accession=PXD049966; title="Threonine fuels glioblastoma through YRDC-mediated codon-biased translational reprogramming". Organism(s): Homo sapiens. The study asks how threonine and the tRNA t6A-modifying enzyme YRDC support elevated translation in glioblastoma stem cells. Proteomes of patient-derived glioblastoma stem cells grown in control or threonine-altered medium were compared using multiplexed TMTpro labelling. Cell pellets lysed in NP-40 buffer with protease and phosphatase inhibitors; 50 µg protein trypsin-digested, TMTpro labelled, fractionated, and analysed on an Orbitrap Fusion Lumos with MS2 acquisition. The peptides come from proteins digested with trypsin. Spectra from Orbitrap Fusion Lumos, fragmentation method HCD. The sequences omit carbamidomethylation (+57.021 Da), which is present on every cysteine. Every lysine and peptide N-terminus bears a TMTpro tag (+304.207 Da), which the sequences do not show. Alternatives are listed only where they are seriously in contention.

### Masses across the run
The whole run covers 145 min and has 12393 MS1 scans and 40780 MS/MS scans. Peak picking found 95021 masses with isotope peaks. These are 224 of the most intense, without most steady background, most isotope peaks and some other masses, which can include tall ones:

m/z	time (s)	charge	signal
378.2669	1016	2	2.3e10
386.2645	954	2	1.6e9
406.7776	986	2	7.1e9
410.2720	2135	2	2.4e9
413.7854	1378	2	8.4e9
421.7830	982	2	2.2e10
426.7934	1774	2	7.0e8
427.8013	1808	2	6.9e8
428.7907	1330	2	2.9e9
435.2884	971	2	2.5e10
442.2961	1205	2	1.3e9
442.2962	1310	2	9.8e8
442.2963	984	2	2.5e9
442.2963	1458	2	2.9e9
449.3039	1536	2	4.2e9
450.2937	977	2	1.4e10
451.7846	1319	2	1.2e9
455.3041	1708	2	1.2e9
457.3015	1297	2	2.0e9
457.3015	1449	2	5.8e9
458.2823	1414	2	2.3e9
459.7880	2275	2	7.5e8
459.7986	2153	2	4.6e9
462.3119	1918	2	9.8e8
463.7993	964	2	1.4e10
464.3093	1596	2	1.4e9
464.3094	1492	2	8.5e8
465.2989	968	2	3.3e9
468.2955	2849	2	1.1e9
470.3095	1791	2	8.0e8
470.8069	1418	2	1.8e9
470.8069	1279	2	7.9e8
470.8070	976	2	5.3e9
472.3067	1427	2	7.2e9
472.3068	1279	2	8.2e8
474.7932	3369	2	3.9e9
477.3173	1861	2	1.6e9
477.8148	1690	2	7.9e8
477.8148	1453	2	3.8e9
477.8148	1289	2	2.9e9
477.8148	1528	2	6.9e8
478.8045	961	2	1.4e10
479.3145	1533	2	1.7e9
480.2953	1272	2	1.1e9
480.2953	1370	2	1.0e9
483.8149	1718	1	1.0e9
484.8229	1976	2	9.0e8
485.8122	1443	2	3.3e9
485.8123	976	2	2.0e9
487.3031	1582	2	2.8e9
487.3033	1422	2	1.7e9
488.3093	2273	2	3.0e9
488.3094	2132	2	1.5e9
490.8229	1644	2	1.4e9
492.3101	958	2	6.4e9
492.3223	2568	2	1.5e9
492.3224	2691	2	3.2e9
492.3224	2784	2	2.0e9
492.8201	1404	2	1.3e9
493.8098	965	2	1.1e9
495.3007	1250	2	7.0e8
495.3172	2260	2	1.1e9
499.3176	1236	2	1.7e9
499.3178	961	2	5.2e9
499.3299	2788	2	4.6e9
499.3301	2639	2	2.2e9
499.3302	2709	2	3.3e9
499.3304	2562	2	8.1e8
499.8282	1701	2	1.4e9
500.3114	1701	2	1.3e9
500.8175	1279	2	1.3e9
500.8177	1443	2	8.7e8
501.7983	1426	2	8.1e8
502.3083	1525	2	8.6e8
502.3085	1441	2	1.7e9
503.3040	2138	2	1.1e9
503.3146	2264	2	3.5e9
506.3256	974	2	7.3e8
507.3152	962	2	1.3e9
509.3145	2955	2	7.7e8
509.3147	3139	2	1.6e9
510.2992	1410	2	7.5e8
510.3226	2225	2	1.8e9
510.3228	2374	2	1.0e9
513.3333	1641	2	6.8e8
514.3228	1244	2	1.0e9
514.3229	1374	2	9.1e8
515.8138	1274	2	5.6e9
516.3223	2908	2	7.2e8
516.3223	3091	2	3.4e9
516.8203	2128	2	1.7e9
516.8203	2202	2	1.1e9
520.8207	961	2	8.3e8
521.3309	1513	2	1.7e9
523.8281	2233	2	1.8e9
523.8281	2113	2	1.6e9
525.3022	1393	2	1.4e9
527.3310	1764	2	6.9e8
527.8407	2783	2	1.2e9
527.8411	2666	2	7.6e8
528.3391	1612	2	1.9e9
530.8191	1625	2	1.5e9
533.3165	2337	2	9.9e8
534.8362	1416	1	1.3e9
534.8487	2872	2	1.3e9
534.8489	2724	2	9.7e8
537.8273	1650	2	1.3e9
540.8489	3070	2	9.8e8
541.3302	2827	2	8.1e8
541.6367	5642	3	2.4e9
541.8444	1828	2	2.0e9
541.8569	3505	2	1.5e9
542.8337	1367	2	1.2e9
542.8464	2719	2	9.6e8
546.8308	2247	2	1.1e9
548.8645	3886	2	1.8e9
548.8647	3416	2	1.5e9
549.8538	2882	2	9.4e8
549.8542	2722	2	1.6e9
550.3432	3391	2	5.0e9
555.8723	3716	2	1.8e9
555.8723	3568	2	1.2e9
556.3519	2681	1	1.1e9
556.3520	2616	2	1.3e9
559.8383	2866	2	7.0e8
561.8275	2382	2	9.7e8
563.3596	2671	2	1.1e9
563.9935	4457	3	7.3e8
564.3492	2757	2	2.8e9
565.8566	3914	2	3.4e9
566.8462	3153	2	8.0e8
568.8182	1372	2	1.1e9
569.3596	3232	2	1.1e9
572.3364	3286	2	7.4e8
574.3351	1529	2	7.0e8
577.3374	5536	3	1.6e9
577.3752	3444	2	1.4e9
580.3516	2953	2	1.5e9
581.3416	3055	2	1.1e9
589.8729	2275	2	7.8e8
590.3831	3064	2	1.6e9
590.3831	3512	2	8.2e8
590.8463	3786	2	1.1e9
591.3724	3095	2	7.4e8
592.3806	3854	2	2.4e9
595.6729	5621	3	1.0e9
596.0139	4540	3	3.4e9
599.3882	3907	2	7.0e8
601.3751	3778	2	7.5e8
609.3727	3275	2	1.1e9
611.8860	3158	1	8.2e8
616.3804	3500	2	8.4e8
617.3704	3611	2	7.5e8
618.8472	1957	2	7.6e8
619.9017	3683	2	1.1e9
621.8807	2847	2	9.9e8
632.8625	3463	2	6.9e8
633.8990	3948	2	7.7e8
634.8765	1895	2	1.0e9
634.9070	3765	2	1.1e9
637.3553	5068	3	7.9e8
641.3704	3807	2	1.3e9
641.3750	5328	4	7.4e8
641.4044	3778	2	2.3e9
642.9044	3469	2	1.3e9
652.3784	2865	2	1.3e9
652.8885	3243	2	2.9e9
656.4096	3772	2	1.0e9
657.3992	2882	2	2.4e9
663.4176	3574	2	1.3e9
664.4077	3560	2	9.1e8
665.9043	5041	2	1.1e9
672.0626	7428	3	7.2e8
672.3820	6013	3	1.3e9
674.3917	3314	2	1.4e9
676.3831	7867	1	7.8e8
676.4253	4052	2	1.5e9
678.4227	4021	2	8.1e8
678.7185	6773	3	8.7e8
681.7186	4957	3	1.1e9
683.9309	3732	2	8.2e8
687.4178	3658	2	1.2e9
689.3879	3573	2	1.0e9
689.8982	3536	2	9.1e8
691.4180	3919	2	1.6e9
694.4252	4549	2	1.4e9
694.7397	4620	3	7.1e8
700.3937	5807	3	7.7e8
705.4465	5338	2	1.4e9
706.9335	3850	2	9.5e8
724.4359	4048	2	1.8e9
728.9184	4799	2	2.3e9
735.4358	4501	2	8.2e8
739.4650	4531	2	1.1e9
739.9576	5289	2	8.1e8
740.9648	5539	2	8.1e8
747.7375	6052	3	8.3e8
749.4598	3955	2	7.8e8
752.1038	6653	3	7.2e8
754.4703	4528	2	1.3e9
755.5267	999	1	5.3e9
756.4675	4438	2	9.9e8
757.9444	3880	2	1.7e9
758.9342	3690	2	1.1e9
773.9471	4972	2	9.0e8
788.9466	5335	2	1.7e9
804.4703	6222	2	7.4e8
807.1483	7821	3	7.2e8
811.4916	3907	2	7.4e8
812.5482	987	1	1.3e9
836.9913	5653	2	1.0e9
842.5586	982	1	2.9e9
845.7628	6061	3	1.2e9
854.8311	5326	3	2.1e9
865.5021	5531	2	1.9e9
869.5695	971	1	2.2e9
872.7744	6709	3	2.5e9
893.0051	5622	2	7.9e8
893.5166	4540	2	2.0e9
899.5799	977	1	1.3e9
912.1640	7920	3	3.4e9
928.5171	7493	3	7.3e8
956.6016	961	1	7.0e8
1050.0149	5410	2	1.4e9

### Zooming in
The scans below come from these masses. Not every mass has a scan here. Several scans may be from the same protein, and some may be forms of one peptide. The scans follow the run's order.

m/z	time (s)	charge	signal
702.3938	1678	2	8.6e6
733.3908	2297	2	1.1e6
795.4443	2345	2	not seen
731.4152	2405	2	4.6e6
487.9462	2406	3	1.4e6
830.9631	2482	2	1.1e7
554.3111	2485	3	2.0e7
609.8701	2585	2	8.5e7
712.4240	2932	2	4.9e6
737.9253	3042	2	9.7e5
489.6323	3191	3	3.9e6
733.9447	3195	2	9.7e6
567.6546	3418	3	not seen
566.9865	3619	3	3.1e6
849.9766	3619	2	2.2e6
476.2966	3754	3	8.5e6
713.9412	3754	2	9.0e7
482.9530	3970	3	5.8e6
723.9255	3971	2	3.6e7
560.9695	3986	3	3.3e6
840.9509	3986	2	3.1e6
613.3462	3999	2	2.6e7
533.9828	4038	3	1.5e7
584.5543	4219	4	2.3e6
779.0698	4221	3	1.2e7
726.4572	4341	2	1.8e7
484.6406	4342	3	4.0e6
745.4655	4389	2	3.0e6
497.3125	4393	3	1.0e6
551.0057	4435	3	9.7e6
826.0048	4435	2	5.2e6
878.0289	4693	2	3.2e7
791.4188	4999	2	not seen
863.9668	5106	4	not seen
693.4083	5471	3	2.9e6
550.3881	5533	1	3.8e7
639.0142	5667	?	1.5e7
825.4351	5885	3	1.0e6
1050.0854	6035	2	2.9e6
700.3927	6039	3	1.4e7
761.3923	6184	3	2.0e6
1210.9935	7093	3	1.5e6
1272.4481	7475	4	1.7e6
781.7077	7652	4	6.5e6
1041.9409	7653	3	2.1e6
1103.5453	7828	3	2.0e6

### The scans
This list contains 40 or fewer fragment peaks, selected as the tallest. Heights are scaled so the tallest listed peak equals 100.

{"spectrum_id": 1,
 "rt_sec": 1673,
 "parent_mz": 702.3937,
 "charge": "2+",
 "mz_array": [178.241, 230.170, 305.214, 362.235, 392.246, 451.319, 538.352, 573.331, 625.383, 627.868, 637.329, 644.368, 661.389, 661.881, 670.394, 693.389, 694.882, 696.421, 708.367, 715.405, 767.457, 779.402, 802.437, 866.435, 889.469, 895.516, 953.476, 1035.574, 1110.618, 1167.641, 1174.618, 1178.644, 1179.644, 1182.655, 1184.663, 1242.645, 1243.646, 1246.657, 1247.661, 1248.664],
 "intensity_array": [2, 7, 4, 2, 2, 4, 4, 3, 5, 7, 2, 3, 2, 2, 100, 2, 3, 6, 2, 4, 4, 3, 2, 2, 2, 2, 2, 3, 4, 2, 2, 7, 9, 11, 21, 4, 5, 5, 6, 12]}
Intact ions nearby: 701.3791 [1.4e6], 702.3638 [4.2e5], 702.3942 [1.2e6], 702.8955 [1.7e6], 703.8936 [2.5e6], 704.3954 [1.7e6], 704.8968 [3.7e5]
Peptide candidates:
#1 GM(ox)QAASSK, very likely, 90%
Source protein: Splicing regulator SDE2 (SDE2, Q6IQ49)
Assigned peaks:
* 305.21 = cleaved tag
* 362.24 = b1
* 451.32 = y1
* 538.35 = y2
* 573.33 = b3-CH4SO
* 625.38 = y3
* 637.33 = b3
* 644.37 = b4-CH4SO
* 670.39 = precursor-CH4SO 2+
* 693.39 = precursor-H2O 2+
* 696.42 = y4
* 708.37 = b4
* 715.41 = b5-CH4SO
* 767.46 = y5
* 779.40 = b5
* 802.44 = b6-CH4SO
* 866.44 = b6
* 889.47 = b7-CH4SO
* 895.52 = y6

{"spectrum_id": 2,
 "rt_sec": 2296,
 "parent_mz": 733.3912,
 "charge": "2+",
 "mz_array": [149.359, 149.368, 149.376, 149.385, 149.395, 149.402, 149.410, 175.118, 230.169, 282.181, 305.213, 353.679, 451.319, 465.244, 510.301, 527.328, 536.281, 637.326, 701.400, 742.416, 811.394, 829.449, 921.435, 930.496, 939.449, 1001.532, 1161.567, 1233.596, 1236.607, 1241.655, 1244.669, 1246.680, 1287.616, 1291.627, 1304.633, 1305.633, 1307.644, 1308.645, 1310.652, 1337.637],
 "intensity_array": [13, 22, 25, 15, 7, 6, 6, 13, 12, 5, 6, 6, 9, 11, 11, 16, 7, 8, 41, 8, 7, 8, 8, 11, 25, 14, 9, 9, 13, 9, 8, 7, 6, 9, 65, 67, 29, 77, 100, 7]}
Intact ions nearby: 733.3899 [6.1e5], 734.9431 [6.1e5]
Peptide candidates:
#1 CATSSQPLAAR, near certain, 99%
Source protein: Rap guanine nucleotide exchange factor 1 (RAPGEF1, Q13905)
Assigned peaks:
* 175.12 = y1
* 282.18 = internal PLA
* 305.21 = cleaved tag
* 465.24 = b1
* 510.30 = y5-NH3
* 527.33 = y5
* 536.28 = b2
* 637.33 = b3
* 742.42 = y7
* 811.39 = b5
* 829.45 = y8
* 921.44 = b6-H2O
* 930.50 = y9
* 939.45 = b6
* 1001.53 = y10

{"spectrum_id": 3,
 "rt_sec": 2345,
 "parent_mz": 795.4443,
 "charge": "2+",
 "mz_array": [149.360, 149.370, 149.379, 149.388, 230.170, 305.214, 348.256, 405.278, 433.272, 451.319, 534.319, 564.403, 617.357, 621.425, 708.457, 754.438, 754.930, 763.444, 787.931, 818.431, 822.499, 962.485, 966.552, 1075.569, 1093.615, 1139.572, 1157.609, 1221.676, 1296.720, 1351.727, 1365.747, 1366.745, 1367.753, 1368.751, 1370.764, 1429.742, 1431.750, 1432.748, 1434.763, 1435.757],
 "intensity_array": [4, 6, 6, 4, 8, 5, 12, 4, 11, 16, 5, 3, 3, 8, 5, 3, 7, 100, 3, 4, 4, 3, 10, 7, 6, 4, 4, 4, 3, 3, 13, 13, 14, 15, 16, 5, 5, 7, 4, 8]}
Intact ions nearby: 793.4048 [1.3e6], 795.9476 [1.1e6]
Peptide candidates:
#1 QTM(ox)SNSGIK, near certain, 99%
Source protein: Aminoacyl tRNA synthase complex-interacting multifunctional protein 1 (AIMP1, Q12904)
Assigned peaks:
* 305.21 = cleaved tag
* 405.28 = a1
* 433.27 = b1
* 451.32 = y1
* 534.32 = b2
* 564.40 = y2
* 617.36 = b3-CH4SO
* 621.43 = y3
* 708.46 = y4
* 763.44 = precursor-CH4SO 2+
* 818.43 = b5-CH4SO
* 822.50 = y5
* 962.49 = b7-CH4SO
* 1075.57 = b8-CH4SO
* 1093.62 = y8-CH4SO
* 1139.57 = b8
* 1157.61 = y8

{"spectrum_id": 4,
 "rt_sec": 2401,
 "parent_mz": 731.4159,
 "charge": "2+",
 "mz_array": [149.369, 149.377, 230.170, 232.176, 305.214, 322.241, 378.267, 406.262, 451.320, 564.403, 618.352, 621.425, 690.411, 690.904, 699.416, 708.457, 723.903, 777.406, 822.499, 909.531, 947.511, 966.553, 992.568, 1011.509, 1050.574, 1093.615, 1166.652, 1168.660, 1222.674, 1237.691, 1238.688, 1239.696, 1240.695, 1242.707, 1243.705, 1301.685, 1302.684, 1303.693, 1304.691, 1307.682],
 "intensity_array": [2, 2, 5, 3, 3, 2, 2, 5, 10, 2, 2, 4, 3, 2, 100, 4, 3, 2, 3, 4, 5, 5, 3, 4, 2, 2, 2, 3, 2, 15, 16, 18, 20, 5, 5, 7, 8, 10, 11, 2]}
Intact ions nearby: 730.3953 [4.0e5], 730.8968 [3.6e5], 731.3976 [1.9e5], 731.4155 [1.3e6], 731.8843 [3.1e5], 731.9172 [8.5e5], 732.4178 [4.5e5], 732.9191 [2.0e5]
Compared with scan 3, the neutral mass is about 128.06 Da lighter. Recurring here: scan 3's y1, y2, y3, y4 and y5. Shifted by that mass: scan 3's b2 to 406.26 (b1 here), b8 to 1011.51 (b7 here).
Peptide candidates:
#1 TM(ox)SNSGIK, very likely, 90%
Source protein: Aminoacyl tRNA synthase complex-interacting multifunctional protein 1 (AIMP1, Q12904)
Assigned peaks:
* 305.21 = cleaved tag
* 378.27 = a1
* 406.26 = b1
* 451.32 = y1
* 564.40 = y2
* 621.43 = y3
* 699.42 = precursor-CH4SO 2+
* 708.46 = y4
* 777.41 = b5-CH4SO
* 822.50 = y5
* 909.53 = y6
* 947.51 = b7-CH4SO
* 992.57 = y7-CH4SO
* 1011.51 = b7

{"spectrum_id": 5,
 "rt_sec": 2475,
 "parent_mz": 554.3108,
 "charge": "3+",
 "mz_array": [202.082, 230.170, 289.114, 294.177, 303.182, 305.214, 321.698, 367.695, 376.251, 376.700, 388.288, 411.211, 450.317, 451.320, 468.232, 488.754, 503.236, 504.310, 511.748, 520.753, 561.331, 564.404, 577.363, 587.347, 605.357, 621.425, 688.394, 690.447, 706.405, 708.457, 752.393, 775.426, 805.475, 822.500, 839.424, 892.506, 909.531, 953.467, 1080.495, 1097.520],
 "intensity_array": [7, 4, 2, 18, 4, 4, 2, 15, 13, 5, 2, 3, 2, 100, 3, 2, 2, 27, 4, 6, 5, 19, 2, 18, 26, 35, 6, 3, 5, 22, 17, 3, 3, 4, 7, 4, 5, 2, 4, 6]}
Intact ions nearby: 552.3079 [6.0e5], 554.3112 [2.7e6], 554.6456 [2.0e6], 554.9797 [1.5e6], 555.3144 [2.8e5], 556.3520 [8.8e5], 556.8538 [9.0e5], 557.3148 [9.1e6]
Relative to scan 3, the neutral mass is about 71.04 Da heavier. The peaks in common include that scan's y1, y2, y3, y4 and y5. Shifted by that mass: scan 3's b1 to 504.31 (b2 here), b2 to 605.36 (b3 here).
Peptide candidates:
#1 AQTM(ox)SNSGIK, near certain, 99%
Source protein: Aminoacyl tRNA synthase complex-interacting multifunctional protein 1 (AIMP1, Q12904)
Assigned peaks:
* 202.08 = internal SN
* 289.11 = internal SNS
* 305.21 = cleaved tag
* 376.25 = b1
* 451.32 = y1
* 504.31 = b2
* 564.40 = y2
* 577.36 = a3
* 587.35 = b3-H2O
* 605.36 = b3
* 621.43 = y3
* 688.39 = b4-CH4SO
* 690.45 = y4-H2O
* 708.46 = y4
* 752.39 = b4
* 775.43 = b5-CH4SO
* 805.48 = y5-NH3
* 822.50 = y5
* 839.42 = b5
* 892.51 = y6-NH3
* 909.53 = y6
* 953.47 = b6
* 1080.50 = b8-NH3
* 1097.52 = b8

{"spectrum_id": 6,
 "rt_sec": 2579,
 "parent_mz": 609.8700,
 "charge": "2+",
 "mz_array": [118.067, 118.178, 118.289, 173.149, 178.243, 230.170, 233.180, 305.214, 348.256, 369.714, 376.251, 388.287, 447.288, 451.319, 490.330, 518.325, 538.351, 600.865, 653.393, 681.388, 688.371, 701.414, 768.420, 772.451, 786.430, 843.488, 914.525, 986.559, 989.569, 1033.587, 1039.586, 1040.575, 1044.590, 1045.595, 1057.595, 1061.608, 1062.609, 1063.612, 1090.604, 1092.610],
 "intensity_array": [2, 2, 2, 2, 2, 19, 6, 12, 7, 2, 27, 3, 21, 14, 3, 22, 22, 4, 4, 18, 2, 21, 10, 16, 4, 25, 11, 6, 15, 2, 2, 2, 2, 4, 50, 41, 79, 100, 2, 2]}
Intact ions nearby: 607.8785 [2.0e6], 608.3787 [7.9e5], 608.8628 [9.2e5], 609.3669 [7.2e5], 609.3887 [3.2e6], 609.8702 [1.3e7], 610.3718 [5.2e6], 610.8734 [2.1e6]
Peptide candidates: not identified

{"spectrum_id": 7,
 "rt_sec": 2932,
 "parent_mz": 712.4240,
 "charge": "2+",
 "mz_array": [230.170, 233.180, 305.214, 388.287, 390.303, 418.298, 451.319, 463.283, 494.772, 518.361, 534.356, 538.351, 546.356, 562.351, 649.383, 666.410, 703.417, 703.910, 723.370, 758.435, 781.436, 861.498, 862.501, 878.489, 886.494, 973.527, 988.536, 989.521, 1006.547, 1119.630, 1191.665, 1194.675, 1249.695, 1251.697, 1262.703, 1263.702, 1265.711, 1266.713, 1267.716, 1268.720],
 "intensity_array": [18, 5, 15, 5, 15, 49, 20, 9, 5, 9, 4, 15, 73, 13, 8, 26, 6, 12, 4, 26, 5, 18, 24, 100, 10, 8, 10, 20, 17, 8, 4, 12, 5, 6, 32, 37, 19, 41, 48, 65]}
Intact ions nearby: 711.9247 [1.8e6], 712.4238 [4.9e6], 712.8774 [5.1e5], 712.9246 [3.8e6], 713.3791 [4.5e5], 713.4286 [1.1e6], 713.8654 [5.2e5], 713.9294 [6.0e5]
Peptide candidates:
#1 LQPDQSK, near certain, 99%
Source protein: Ras GTPase-activating protein 4 (RASA4, O43374) (or a close relative)
Assigned peaks:
* 305.21 = cleaved tag
* 390.30 = a1
* 418.30 = b1
* 451.32 = y1
* 494.77 = y6-H2O 2+
* 518.36 = a2
* 538.35 = y2
* 546.36 = b2
* 649.38 = y3-NH3
* 666.41 = y3
* 703.42 = precursor-H2O 2+
* 703.91 = precursor-NH3 2+
* 758.44 = b4
* 781.44 = y4
* 878.49 = y5
* 886.49 = b5
* 973.53 = b6
* 988.54 = y6-H2O
* 989.52 = y6-NH3
* 1006.55 = y6

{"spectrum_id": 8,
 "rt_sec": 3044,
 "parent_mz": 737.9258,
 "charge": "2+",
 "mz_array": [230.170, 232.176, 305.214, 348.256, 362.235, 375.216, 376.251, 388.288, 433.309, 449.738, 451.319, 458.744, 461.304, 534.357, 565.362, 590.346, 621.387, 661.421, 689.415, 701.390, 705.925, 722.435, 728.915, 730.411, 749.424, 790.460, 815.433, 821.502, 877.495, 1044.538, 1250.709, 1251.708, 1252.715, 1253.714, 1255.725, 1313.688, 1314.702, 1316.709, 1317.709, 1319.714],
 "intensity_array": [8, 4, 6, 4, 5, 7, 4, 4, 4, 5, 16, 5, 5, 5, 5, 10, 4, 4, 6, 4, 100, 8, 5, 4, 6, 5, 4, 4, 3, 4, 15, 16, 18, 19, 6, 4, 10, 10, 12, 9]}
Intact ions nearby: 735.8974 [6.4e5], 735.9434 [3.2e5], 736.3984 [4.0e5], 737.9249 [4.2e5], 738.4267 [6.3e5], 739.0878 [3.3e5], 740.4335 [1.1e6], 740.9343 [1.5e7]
Peptide candidates:
#1 GVEVTSM(ox)K, near certain, 99%
Source protein: Long-chain-fatty-acid--CoA ligase 1 (ACSL1, P33121)
Assigned peaks:
* 305.21 = cleaved tag
* 362.24 = b1
* 433.31 = a2
* 451.32 = y1
* 461.30 = b2
* 534.36 = y2-CH4SO
* 590.35 = b3
* 621.39 = y3-CH4SO
* 661.42 = a4
* 689.42 = b4
* 705.93 = precursor-CH4SO 2+
* 722.44 = y4-CH4SO
* 728.92 = precursor-H2O 2+
* 790.46 = b5
* 821.50 = y5-CH4SO
* 877.50 = b6

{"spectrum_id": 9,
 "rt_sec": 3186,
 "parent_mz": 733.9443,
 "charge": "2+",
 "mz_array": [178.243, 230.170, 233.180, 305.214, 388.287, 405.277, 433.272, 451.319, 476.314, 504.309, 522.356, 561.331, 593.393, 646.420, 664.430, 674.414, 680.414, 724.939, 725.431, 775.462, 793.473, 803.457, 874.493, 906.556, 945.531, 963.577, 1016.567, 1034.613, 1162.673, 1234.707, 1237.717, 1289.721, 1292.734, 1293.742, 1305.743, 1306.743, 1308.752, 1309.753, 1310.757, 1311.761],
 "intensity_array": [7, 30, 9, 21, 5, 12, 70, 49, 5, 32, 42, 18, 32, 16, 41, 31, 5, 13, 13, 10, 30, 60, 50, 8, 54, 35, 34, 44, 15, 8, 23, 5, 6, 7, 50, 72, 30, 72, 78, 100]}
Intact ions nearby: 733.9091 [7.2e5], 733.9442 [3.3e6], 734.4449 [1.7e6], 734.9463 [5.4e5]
Peptide candidates:
#1 QAGLEAAAK, near certain, 99%
Source protein: E3 ubiquitin/ISG15 ligase TRIM25 (TRIM25, Q14258)
Assigned peaks:
* 305.21 = cleaved tag
* 405.28 = a1
* 433.27 = b1
* 451.32 = y1
* 476.31 = a2
* 504.31 = b2
* 522.36 = y2
* 561.33 = b3
* 593.39 = y3
* 646.42 = y4-H2O
* 664.43 = y4
* 674.41 = b4
* 724.94 = precursor-H2O 2+
* 725.43 = precursor-NH3 2+
* 775.46 = y5-H2O
* 793.47 = y5
* 803.46 = b5
* 874.49 = b6
* 906.56 = y6
* 945.53 = b7
* 963.58 = y7
* 1016.57 = b8
* 1034.61 = y8

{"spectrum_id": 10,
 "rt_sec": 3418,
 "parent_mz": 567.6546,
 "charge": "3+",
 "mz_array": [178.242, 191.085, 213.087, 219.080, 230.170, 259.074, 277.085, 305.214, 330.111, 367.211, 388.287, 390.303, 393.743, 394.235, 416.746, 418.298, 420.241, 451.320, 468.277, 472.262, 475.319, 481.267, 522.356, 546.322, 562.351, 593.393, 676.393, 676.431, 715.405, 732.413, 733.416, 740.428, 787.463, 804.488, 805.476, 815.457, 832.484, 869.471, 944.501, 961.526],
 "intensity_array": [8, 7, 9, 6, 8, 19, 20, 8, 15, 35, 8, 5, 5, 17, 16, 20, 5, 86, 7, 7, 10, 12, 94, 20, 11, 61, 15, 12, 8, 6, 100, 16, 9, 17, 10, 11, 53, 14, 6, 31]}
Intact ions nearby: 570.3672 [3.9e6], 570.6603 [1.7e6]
Peptide candidates:
#1 IGSNGVEM(ox)AAK, near certain, 99%
Source protein: Splicing regulator SDE2 (SDE2, Q6IQ49)
Assigned peaks:
* 191.09 = internal M(ox)A-CO
* 219.08 = internal M(ox)A
* 259.07 = internal EM(ox)-H2O
* 277.09 = internal EM(ox)
* 305.21 = cleaved tag
* 390.30 = a1
* 418.30 = b1
* 451.32 = y1
* 475.32 = b2
* 522.36 = y2
* 546.32 = precursor-CH4SO 3+
* 562.35 = b3
* 593.39 = y3
* 676.39 = b4
* 676.43 = y4-CH4SO
* 715.41 = b5-H2O
* 733.42 = b5
* 740.43 = y4
* 804.49 = a6
* 805.48 = y5-CH4SO
* 815.46 = b6-NH3
* 832.48 = b6
* 869.47 = y5
* 944.50 = b7-NH3
* 961.53 = b7

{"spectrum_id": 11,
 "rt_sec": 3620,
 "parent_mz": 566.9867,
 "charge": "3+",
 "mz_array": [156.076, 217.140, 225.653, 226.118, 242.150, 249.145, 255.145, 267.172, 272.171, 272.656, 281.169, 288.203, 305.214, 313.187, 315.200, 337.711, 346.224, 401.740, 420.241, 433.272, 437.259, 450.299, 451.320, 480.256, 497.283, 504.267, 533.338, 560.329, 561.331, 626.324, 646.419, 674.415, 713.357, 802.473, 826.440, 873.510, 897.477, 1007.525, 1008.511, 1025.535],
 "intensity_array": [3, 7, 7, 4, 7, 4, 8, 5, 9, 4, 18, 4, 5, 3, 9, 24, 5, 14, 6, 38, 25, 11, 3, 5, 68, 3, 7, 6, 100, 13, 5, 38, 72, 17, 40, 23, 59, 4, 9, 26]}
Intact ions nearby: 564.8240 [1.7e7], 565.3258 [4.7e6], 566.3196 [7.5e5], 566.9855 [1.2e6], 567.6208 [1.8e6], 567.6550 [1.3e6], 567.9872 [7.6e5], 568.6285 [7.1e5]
Peptide candidates:
#1 QQLQALSEPQPR, near certain, 99%
Source protein: Golgi membrane protein 1 (GOLM1, Q8NBJ4)
Assigned peaks:
* 226.12 = internal PQ
* 242.15 = internal QL
* 249.15 = y4 2+
* 255.15 = y2-NH3
* 272.17 = y2
* 305.21 = cleaved tag
* 313.19 = internal LQA
* 433.27 = b1
* 480.26 = y4-NH3
* 497.28 = y4
* 504.27 = y9-H2O 2+
* 533.34 = a2
* 561.33 = b2
* 626.32 = y5
* 646.42 = a3
* 674.42 = b3
* 713.36 = y6
* 802.47 = b4
* 826.44 = y7
* 873.51 = b5
* 897.48 = y8
* 1007.53 = y9-H2O
* 1008.51 = y9-NH3
* 1025.54 = y9

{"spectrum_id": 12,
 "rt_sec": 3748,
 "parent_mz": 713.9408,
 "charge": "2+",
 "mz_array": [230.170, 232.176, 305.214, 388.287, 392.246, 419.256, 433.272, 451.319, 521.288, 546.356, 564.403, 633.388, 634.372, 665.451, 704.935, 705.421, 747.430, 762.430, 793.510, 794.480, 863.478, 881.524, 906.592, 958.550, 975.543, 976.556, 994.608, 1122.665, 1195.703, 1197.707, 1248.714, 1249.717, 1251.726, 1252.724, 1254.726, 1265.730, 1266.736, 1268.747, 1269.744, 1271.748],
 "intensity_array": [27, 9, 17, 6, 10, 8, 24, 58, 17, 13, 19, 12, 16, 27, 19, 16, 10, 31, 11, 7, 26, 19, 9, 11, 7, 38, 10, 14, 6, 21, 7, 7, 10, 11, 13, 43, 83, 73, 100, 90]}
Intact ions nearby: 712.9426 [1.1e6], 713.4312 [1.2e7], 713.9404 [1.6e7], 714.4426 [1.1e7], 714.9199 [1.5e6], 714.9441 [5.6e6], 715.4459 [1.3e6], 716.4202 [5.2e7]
Peptide candidates:
#1 SEIQTLK, near certain, 98%
Source protein: E3 ubiquitin/ISG15 ligase TRIM25 (TRIM25, Q14258)
Assigned peaks:
* 305.21 = cleaved tag
* 392.25 = b1
* 451.32 = y1
* 521.29 = b2
* 564.40 = y2
* 634.37 = b3
* 665.45 = y3
* 704.94 = precursor-H2O 2+
* 705.42 = precursor-NH3 2+
* 762.43 = b4
* 793.51 = y4
* 863.48 = b5
* 906.59 = y5
* 958.55 = b6-H2O
* 976.56 = b6

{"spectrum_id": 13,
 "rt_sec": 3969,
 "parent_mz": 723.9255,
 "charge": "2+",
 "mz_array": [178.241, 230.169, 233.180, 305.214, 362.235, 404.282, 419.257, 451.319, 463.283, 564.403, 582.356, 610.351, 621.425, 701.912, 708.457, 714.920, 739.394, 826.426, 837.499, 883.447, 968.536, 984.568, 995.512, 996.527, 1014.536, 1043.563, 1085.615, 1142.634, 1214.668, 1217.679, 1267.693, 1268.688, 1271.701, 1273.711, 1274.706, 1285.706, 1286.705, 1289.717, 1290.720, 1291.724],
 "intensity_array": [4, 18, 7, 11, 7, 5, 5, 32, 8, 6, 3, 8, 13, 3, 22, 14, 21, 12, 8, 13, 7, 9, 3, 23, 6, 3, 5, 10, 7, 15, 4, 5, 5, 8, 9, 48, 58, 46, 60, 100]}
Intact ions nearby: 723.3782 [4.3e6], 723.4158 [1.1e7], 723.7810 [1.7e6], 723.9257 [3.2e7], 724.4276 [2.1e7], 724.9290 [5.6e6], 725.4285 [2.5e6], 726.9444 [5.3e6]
Peptide candidates:
#1 GTFESGLK, near certain, 99%
Source protein: Succinate--CoA ligase [ADP-forming] subunit beta, mitochondrial (SUCLA2, Q9P2R7)
Assigned peaks:
* 305.21 = cleaved tag
* 362.24 = b1
* 419.26 = y5 2+
* 451.32 = y1
* 463.28 = b2
* 564.40 = y2
* 582.36 = a3
* 610.35 = b3
* 621.43 = y3
* 708.46 = y4
* 714.92 = precursor-H2O 2+
* 739.39 = b4
* 826.43 = b5
* 837.50 = y5
* 883.45 = b6
* 968.54 = a7
* 984.57 = y6
* 996.53 = b7
* 1085.62 = y7

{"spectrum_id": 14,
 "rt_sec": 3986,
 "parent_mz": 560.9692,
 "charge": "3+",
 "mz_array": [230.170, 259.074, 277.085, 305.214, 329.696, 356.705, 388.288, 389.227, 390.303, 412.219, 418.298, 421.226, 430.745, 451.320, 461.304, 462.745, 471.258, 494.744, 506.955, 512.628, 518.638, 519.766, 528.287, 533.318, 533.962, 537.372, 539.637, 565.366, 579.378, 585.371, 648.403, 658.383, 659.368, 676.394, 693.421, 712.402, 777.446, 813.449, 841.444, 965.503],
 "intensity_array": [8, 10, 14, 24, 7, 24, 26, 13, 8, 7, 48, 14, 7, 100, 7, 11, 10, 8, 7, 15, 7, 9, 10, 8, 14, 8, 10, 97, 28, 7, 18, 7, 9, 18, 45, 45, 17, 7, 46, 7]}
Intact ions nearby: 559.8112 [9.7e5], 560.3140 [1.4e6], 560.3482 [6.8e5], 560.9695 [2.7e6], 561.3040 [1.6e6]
Peptide candidates:
#1 LFM(ox)EM(ox)NQK, near certain, 99%
Source protein: Serine/threonine-protein phosphatase 2A 56 kDa regulatory subunit delta isoform (PPP2R5D, Q14738) (or a close relative)
Assigned peaks:
* 259.07 = internal M(ox)E-H2O
* 277.09 = internal M(ox)E
* 305.21 = cleaved tag
* 390.30 = a1
* 412.22 = y4-NH3 2+
* 418.30 = b1
* 451.32 = y1
* 537.37 = a2
* 539.64 = precursor-CH4SO 3+
* 565.37 = b2
* 579.38 = y2
* 648.40 = b3-CH4SO
* 676.39 = y3-NH3
* 693.42 = y3
* 712.40 = b3
* 777.45 = b4-CH4SO
* 813.45 = a4
* 841.44 = b4

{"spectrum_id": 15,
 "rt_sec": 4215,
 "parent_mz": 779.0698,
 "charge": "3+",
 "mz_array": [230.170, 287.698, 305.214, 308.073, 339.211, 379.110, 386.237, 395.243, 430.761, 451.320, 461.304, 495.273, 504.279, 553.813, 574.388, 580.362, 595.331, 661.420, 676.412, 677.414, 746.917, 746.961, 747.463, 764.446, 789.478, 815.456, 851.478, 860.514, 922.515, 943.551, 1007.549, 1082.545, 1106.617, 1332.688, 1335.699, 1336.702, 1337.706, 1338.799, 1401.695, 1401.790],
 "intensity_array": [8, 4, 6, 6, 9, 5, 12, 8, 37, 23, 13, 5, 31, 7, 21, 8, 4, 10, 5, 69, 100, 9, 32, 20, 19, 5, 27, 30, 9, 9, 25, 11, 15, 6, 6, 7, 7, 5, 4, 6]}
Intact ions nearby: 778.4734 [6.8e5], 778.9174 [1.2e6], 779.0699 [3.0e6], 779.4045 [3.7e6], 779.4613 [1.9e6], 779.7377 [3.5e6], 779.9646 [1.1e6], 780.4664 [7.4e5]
Peptide candidates:
#1 GVLSQAM(ox)VM(ox)CASSPEK, near certain, 99%
Source protein: Aminoacyl tRNA synthase complex-interacting multifunctional protein 1 (AIMP1, Q12904)
Assigned peaks:
* 305.21 = cleaved tag
* 308.07 = internal M(ox)C
* 339.21 = y3 2+
* 379.11 = internal M(ox)CA
* 451.32 = y1
* 461.30 = b2
* 574.39 = b3
* 580.36 = y2
* 661.42 = b4
* 677.41 = y3
* 764.45 = y4
* 789.48 = b5
* 851.48 = y5
* 860.51 = b6
* 922.52 = y6
* 943.55 = b7-CH4SO
* 1007.55 = b7
* 1082.55 = y7
* 1106.62 = b8

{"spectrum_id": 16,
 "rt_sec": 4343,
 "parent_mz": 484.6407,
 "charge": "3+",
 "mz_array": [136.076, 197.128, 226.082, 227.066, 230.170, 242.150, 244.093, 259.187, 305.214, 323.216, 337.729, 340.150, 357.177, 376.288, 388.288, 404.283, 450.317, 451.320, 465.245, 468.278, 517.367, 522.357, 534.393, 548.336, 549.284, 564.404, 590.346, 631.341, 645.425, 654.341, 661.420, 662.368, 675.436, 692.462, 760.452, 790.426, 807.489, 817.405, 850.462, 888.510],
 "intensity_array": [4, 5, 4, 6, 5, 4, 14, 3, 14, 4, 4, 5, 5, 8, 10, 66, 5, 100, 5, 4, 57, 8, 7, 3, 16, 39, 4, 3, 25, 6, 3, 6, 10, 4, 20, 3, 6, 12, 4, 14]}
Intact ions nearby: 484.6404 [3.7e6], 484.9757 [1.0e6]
Peptide candidates:
#1 VLQDQLK, near certain, 99%
Source protein: Golgi membrane protein 1 (GOLM1, Q8NBJ4)
Assigned peaks:
* 242.15 = internal LQ
* 244.09 = internal QD
* 305.21 = cleaved tag
* 357.18 = internal LQD
* 376.29 = a1
* 404.28 = b1
* 451.32 = y1
* 468.28 = y5 2+
* 517.37 = b2
* 564.40 = y2
* 645.43 = b3
* 675.44 = y3-NH3
* 692.46 = y3
* 760.45 = b4
* 807.49 = y4
* 888.51 = b5

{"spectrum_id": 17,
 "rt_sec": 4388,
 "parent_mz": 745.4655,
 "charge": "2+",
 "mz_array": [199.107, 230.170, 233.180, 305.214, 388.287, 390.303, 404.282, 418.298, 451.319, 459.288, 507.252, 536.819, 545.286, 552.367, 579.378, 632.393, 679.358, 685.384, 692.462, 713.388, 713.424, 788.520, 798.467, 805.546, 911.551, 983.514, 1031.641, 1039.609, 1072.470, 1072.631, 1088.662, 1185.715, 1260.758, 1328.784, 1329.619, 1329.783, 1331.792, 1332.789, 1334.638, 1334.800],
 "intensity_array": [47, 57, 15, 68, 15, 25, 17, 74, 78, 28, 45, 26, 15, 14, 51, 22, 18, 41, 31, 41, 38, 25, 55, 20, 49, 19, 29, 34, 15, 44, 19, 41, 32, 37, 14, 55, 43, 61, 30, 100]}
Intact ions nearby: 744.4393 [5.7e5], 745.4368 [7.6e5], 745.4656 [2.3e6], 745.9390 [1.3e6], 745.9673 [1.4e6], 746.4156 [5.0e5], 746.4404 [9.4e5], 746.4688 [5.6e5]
Peptide candidates:
#1 PGPELIQK, near certain, 99%
Source protein: Queuine tRNA-ribosyltransferase catalytic subunit 1 (QTRT1, Q9BXR0)
Assigned peaks:
* 305.21 = cleaved tag
* 451.32 = y1
* 459.29 = b2
* 579.38 = y2
* 685.38 = b4
* 692.46 = y3
* 788.52 = y4-NH3
* 798.47 = b5
* 805.55 = y4
* 911.55 = b6
* 1031.64 = y6
* 1039.61 = b7
* 1088.66 = y7

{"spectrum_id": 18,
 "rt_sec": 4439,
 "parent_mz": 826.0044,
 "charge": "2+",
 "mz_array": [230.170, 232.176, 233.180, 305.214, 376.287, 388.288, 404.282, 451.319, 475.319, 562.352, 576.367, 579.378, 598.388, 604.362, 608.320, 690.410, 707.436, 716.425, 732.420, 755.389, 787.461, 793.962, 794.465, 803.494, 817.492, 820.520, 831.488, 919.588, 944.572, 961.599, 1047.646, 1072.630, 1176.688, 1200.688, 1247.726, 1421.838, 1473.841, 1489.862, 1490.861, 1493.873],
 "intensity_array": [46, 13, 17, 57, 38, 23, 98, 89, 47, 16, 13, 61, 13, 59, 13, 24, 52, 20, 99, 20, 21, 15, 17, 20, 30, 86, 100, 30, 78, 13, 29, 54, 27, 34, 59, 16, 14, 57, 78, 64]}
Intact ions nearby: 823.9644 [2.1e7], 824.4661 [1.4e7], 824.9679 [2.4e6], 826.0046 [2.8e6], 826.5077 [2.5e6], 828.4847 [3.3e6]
Peptide candidates:
#1 VAEQVLQQK, near certain, 99%
Source protein: Interferon-induced 35 kDa protein (IFI35, P80217)
Assigned peaks:
* 305.21 = cleaved tag
* 376.29 = a1
* 404.28 = b1
* 451.32 = y1
* 475.32 = b2
* 562.35 = y2-NH3
* 576.37 = a3
* 579.38 = y2
* 604.36 = b3
* 690.41 = y3-NH3
* 707.44 = y3
* 732.42 = b4
* 803.49 = y4-NH3
* 817.49 = precursor-NH3 2+
* 820.52 = y4
* 831.49 = b5
* 919.59 = y5
* 944.57 = b6
* 1047.65 = y6
* 1072.63 = b7
* 1176.69 = y7
* 1200.69 = b8
* 1247.73 = y8

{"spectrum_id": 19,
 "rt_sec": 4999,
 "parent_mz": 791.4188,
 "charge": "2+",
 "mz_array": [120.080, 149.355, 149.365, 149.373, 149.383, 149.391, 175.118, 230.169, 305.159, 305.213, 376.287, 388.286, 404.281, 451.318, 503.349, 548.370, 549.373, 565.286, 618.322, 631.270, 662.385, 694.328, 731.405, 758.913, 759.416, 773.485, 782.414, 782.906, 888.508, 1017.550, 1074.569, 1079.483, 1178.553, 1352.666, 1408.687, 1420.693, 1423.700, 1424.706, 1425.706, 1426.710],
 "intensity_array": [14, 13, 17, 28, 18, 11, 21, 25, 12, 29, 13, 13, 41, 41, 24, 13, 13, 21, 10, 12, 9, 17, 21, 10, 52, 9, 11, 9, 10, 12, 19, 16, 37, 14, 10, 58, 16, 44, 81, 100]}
Peptide candidates:
#1 VVQQEEGWFR, near certain, 99%
Source protein: Ras GTPase-activating protein 4 (RASA4, O43374) (or a close relative)
Assigned peaks:
* 120.08 = imm F
* 175.12 = y1
* 305.16 = y2-NH3
* 305.21 = cleaved tag
* 376.29 = a1
* 404.28 = b1
* 503.35 = b2
* 565.29 = y4
* 694.33 = y5
* 782.41 = precursor-H2O 2+
* 782.91 = precursor-NH3 2+
* 888.51 = b5
* 1017.55 = b6
* 1074.57 = b7
* 1079.48 = y8
* 1178.55 = y9

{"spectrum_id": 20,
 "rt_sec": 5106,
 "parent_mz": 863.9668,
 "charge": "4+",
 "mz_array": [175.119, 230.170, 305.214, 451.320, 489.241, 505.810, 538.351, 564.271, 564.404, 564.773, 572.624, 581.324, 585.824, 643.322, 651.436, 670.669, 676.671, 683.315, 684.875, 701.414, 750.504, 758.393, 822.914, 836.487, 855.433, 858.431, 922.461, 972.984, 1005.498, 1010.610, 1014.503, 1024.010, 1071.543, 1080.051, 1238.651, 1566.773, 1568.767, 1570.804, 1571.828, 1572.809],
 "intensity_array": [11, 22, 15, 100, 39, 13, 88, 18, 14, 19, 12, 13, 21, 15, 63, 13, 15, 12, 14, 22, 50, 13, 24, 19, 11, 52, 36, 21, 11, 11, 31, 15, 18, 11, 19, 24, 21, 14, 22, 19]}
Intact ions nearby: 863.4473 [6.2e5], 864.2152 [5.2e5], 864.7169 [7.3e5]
Peptide candidates:
#1 SKADCPTM(ox)EAQTTLTTNDIVISK, near certain, 99%
Source protein: Protein Red (IK, Q13123)
Assigned peaks:
* 305.21 = cleaved tag
* 451.32 = y1
* 505.81 = b4 2+
* 538.35 = y2
* 585.82 = b5 2+
* 651.44 = y3
* 684.88 = b7 2+
* 750.50 = y4
* 758.39 = b8 2+
* 822.91 = b9 2+
* 858.43 = b10 2+
* 922.46 = b11 2+
* 972.98 = b12 2+
* 1010.61 = b4
* 1014.50 = b13-H2O 2+
* 1071.54 = b14-NH3 2+
* 1080.05 = b14 2+

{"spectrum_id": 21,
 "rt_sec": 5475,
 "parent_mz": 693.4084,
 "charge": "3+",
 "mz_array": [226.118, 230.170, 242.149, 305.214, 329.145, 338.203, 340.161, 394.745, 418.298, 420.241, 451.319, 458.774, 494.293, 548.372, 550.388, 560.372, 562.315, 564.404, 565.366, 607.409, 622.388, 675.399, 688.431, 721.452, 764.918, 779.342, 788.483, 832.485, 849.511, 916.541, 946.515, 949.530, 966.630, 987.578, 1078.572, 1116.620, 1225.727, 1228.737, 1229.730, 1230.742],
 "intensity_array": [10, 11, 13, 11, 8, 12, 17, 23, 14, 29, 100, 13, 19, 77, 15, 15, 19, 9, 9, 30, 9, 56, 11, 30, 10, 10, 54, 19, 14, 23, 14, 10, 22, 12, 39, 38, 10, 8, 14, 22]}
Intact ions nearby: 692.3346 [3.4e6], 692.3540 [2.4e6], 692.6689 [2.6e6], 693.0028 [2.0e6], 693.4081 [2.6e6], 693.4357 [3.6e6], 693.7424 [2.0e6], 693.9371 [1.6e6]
Peptide candidates:
#1 QELIQAEIQNGVK, near certain, 99%
Source protein: Aminoacyl tRNA synthase complex-interacting multifunctional protein 1 (AIMP1, Q12904)
Assigned peaks:
* 242.15 = internal IQ
* 305.21 = cleaved tag
* 329.15 = internal QAE
* 451.32 = y1
* 550.39 = y2
* 562.32 = b2
* 607.41 = y3
* 675.40 = b3
* 721.45 = y4
* 788.48 = b4
* 832.49 = y5-NH3
* 849.51 = y5
* 916.54 = b5
* 987.58 = b6
* 1116.62 = b7

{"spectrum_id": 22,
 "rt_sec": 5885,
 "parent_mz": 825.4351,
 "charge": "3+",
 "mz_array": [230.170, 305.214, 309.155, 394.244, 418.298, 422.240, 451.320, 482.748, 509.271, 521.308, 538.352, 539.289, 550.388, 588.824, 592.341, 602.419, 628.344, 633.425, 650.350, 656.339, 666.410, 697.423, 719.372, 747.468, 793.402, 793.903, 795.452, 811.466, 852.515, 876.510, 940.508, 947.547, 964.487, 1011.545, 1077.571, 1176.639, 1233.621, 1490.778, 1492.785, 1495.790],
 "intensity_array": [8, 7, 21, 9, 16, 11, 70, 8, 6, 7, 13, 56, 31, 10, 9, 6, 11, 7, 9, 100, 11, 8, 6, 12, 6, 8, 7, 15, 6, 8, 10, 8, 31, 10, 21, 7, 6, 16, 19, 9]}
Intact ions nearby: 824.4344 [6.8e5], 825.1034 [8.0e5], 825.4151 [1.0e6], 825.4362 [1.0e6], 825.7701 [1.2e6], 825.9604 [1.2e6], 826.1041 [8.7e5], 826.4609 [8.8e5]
Peptide candidates:
#1 M(ox)GFPPNIVESAAENM(ox)VK, near certain, 99%
Source protein: Succinate--CoA ligase [ADP-forming] subunit beta, mitochondrial (SUCLA2, Q9P2R7)
Assigned peaks:
* 305.21 = cleaved tag
* 309.16 = internal PPN
* 422.24 = internal PPNI
* 451.32 = y1
* 509.27 = b2
* 521.31 = internal PPNIV
* 550.39 = y2
* 592.34 = b3-CH4SO
* 628.34 = a3
* 633.43 = y3-CH4SO
* 650.35 = internal PPNIVE
* 656.34 = b3
* 697.42 = y3
* 747.47 = y4-CH4SO
* 811.47 = y4
* 876.51 = y5-CH4SO
* 940.51 = y5
* 947.55 = y6-CH4SO
* 964.49 = b6
* 1011.55 = y6
* 1077.57 = b7
* 1176.64 = b8

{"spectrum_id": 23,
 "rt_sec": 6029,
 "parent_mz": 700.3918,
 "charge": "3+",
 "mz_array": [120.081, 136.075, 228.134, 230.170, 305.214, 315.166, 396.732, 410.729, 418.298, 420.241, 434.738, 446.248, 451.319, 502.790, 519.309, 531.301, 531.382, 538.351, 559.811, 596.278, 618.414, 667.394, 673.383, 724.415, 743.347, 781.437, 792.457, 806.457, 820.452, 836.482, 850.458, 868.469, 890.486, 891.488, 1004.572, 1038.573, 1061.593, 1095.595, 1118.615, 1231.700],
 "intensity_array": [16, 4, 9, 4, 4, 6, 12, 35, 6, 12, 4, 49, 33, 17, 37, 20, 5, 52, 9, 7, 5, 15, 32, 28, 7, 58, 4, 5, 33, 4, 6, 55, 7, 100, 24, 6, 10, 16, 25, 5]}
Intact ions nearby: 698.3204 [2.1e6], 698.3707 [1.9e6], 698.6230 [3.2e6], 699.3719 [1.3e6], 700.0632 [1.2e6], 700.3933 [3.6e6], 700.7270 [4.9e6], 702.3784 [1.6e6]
Peptide candidates:
#1 DVPGFAIGGLSGGESK, near certain, 99%
Source protein: Queuine tRNA-ribosyltransferase catalytic subunit 1 (QTRT1, Q9BXR0)
Assigned peaks:
* 120.08 = imm F
* 228.13 = internal IGG
* 305.21 = cleaved tag
* 315.17 = internal GGLS
* 420.24 = b1
* 434.74 = y6 2+
* 451.32 = y1
* 519.31 = b2
* 538.35 = y2
* 667.39 = y3
* 673.38 = b4
* 724.42 = y4
* 781.44 = y5
* 792.46 = a5
* 820.45 = b5
* 850.46 = y6-H2O
* 868.47 = y6
* 891.49 = b6
* 1004.57 = b7
* 1038.57 = y8
* 1061.59 = b8
* 1095.60 = y9
* 1118.62 = b9
* 1231.70 = b10

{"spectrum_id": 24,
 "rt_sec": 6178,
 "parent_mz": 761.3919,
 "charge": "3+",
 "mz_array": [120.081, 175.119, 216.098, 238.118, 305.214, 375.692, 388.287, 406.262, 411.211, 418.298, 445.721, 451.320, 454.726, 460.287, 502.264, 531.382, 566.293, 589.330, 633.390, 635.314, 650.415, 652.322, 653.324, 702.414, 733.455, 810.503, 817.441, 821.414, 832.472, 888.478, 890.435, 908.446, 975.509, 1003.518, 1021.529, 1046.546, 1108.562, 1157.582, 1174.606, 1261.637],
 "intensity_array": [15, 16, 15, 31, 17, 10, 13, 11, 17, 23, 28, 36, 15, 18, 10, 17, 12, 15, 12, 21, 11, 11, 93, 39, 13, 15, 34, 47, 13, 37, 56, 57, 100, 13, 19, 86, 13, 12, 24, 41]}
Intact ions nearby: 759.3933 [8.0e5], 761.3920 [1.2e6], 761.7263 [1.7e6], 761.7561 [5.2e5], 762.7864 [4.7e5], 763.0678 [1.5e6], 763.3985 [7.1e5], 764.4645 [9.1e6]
Peptide candidates:
#1 TCSPASLSQASADLEATLR, near certain, 99%
Source protein: E3 ubiquitin/ISG15 ligase TRIM25 (TRIM25, Q14258)
Assigned peaks:
* 175.12 = y1
* 216.10 = internal SQ
* 305.21 = cleaved tag
* 406.26 = b1
* 460.29 = y4
* 566.29 = b2
* 589.33 = y5
* 635.31 = b3-H2O
* 653.32 = b3
* 702.41 = y6
* 817.44 = y7
* 821.41 = b5
* 888.48 = y8
* 890.44 = b6-H2O
* 908.45 = b6
* 975.51 = y9
* 1003.52 = b7-H2O
* 1021.53 = b7
* 1046.55 = y10
* 1108.56 = b8
* 1157.58 = y11-NH3
* 1174.61 = y11
* 1261.64 = y12

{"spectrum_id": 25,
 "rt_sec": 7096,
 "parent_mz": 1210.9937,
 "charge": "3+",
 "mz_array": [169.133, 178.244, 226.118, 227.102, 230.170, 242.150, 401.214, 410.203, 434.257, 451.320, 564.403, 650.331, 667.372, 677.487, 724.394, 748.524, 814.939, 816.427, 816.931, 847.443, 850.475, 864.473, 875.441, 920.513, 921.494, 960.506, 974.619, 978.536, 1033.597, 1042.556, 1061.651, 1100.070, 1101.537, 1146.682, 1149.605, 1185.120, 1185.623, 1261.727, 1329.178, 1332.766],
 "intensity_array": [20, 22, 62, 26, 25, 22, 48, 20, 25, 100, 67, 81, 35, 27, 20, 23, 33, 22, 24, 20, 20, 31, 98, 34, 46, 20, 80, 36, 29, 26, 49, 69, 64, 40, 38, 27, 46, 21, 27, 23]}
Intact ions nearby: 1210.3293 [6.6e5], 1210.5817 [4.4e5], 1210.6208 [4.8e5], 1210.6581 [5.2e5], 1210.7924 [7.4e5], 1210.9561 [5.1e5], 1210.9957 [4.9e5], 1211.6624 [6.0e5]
Peptide candidates:
#1 SFQGPVLIGSSHGGVNIEDVAAESPEAIIK via the M+1 peak, near certain, 99%
Source protein: Succinate--CoA ligase [ADP-forming] subunit beta, mitochondrial (SUCLA2, Q9P2R7)
Assigned peaks:
* 227.10 = internal PE
* 242.15 = internal VAA
* 451.32 = y1
* 564.40 = y2
* 667.37 = b3
* 677.49 = y3
* 724.39 = b4
* 748.52 = y4
* 814.94 = b14 2+
* 864.47 = b15 2+
* 920.51 = b6
* 921.49 = b16 2+
* 974.62 = y6
* 1033.60 = b7
* 1042.56 = b18 2+
* 1061.65 = y7
* 1100.07 = b19 2+
* 1146.68 = b8
* 1149.61 = b20 2+
* 1185.12 = b21 2+
* 1185.62 = b21 2+ isotope
* 1261.73 = y9
* 1332.77 = y10

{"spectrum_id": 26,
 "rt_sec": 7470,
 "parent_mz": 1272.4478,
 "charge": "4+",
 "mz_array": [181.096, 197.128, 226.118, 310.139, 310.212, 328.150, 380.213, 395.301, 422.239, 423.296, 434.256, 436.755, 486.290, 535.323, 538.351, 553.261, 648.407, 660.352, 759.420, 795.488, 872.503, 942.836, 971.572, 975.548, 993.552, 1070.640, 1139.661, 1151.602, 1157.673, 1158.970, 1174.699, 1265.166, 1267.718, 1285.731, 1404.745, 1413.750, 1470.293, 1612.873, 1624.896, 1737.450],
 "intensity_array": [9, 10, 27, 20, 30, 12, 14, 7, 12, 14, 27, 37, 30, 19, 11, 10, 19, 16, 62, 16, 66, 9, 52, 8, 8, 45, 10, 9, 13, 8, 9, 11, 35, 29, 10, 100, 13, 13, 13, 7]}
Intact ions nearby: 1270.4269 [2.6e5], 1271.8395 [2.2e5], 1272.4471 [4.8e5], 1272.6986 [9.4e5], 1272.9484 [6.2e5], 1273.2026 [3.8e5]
Peptide candidates: no confident match

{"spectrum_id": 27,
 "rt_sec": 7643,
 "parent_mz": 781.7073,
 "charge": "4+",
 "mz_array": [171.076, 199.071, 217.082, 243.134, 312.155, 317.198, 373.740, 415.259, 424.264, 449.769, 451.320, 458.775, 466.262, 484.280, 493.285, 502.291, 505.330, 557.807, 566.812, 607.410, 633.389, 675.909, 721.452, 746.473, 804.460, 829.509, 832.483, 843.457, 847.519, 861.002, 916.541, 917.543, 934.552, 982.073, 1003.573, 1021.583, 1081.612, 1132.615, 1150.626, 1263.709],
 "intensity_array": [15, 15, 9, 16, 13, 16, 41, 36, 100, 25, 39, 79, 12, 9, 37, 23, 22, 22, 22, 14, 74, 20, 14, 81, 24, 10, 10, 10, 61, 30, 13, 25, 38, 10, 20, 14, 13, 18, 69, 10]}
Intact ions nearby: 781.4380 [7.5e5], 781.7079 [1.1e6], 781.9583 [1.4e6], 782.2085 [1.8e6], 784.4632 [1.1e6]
Compared with scan 21, this peptide measures about 1045.60 Da heavier. The peaks in common include scan 21's y1, y3 and y4.
Peptide candidates:
#1 EIEELKQELIQAEIQNGVK, very likely, 90%
Source protein: Aminoacyl tRNA synthase complex-interacting multifunctional protein 1 (AIMP1, Q12904)
Assigned peaks:
* 451.32 = y1
* 607.41 = y3
* 675.91 = b6 2+
* 721.45 = y4
* 804.46 = b8 2+
* 832.48 = y5-NH3
* 861.00 = b9 2+
* 917.54 = b10 2+
* 1081.61 = b13 2+

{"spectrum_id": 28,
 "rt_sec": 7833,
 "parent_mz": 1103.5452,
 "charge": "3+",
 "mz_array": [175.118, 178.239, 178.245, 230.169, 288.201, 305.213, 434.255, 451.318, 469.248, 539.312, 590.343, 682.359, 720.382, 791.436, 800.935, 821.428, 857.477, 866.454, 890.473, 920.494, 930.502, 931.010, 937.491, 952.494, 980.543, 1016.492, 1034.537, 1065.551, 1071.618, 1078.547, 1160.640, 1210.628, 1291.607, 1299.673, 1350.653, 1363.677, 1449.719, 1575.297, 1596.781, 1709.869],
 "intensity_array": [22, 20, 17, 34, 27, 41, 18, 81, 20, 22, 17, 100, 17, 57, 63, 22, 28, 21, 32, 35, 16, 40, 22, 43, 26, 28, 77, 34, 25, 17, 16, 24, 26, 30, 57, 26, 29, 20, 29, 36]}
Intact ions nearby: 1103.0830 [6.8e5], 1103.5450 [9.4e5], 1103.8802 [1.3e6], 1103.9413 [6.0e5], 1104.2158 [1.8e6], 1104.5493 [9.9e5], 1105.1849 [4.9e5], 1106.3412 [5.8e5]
Peptide candidates:
#1 ATENTVNPCPDDTLISFLPLAHM(ox)FER, very likely, 90%
Source protein: Long-chain-fatty-acid--CoA ligase 1 (ACSL1, P33121)
Assigned peaks:
* 175.12 = y1
* 305.21 = cleaved tag
* 720.38 = b4
* 821.43 = b5
* 920.49 = b6
* 952.49 = y8-CH4SO
* 1016.49 = y8
* 1034.54 = b7
* 1291.61 = b9
* 1299.67 = y11-CH4SO
* 1363.68 = y11

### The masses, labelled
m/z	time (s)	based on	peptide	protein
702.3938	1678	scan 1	GM(ox)QAASSK	SDE2
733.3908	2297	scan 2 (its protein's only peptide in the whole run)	CATSSQPLAAR	RAPGEF1 (rests on one peptide)
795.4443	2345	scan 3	QTM(ox)SNSGIK	AIMP1
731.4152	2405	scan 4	TM(ox)SNSGIK	AIMP1
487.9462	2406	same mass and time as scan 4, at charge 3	TM(ox)SNSGIK	AIMP1
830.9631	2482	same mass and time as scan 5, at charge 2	AQTM(ox)SNSGIK	AIMP1
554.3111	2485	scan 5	AQTM(ox)SNSGIK	AIMP1
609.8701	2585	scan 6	unassigned	-
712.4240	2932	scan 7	LQPDQSK	RASA4 (or a close relative)
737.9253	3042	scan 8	GVEVTSM(ox)K	ACSL1
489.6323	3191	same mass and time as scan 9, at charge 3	QAGLEAAAK	TRIM25
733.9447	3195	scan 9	QAGLEAAAK	TRIM25
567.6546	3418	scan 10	IGSNGVEM(ox)AAK	SDE2
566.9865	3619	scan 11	QQLQALSEPQPR	GOLM1
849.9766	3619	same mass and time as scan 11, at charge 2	QQLQALSEPQPR	GOLM1
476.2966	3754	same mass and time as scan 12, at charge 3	SEIQTLK	TRIM25
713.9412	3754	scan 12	SEIQTLK	TRIM25
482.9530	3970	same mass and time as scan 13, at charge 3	GTFESGLK	SUCLA2
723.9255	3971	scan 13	GTFESGLK	SUCLA2
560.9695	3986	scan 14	LFM(ox)EM(ox)NQK	PPP2R5D (or a close relative)
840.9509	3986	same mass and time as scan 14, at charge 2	LFM(ox)EM(ox)NQK	PPP2R5D (or a close relative)
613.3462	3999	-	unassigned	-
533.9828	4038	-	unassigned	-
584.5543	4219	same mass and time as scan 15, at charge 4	GVLSQAM(ox)VM(ox)CASSPEK	AIMP1
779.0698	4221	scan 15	GVLSQAM(ox)VM(ox)CASSPEK	AIMP1
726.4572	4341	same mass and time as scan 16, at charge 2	VLQDQLK	GOLM1
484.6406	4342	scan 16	VLQDQLK	GOLM1
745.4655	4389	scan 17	PGPELIQK	QTRT1
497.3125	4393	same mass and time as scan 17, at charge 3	PGPELIQK	QTRT1
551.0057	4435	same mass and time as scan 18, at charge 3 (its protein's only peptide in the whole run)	VAEQVLQQK	IFI35 (rests on one peptide)
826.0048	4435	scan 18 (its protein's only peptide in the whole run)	VAEQVLQQK	IFI35 (rests on one peptide)
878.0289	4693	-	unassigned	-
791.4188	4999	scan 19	VVQQEEGWFR	RASA4 (or a close relative)
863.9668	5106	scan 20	SKADCPTM(ox)EAQTTLTTNDIVISK	IK
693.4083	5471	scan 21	QELIQAEIQNGVK	AIMP1
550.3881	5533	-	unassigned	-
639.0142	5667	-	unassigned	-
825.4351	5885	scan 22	M(ox)GFPPNIVESAAENM(ox)VK	SUCLA2
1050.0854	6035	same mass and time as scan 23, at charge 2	DVPGFAIGGLSGGESK	QTRT1
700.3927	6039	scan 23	DVPGFAIGGLSGGESK	QTRT1
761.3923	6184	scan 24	TCSPASLSQASADLEATLR	TRIM25
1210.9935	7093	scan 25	SFQGPVLIGSSHGGVNIEDVAAESPEAIIK via the M+1 peak	SUCLA2
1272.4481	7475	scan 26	unassigned	-
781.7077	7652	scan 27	EIEELKQELIQAEIQNGVK	AIMP1
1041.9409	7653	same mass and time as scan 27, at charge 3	EIEELKQELIQAEIQNGVK	AIMP1
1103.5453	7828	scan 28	ATENTVNPCPDDTLISFLPLAHM(ox)FER	ACSL1

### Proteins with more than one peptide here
- Scans 1 and 10: 2 peptides of Splicing regulator SDE2 (SDE2, Q6IQ49). These scans cover residues 174-181 and 251-261 of its 451 residues.
- Scans 3, 4, 5, 15, 21 and 27: 6 peptides of Aminoacyl tRNA synthase complex-interacting multifunctional protein 1 (AIMP1, Q12904). These scans cover residues 58-76, 220-235 and 303-312 of its 312 residues.
- Scans 7 and 19: 2 peptides of Ras GTPase-activating protein 4 (RASA4, O43374). These scans cover residues 224-240 of its 803 residues. Each could also come from a close relative.
- Scans 8 and 28: 2 peptides of Long-chain-fatty-acid--CoA ligase 1 (ACSL1, P33121). These scans cover residues 242-249 and 303-328 of its 698 residues.
- Scans 9, 12 and 24: 3 peptides of E3 ubiquitin/ISG15 ligase TRIM25 (TRIM25, Q14258). These scans cover residues 185-203, 286-292 and 417-425 of its 630 residues.
- Scans 11 and 16: 2 peptides of Golgi membrane protein 1 (GOLM1, Q8NBJ4). These scans cover residues 119-125 and 198-209 of its 401 residues.
- Scans 13, 22 and 25: 3 peptides of Succinate--CoA ligase [ADP-forming] subunit beta, mitochondrial (SUCLA2, Q9P2R7). These scans cover residues 109-116, 176-205 and 226-242 of its 463 residues.
- Scans 17 and 23: 2 peptides of Queuine tRNA-ribosyltransferase catalytic subunit 1 (QTRT1, Q9BXR0). These scans cover residues 81-88 and 221-236 of its 403 residues.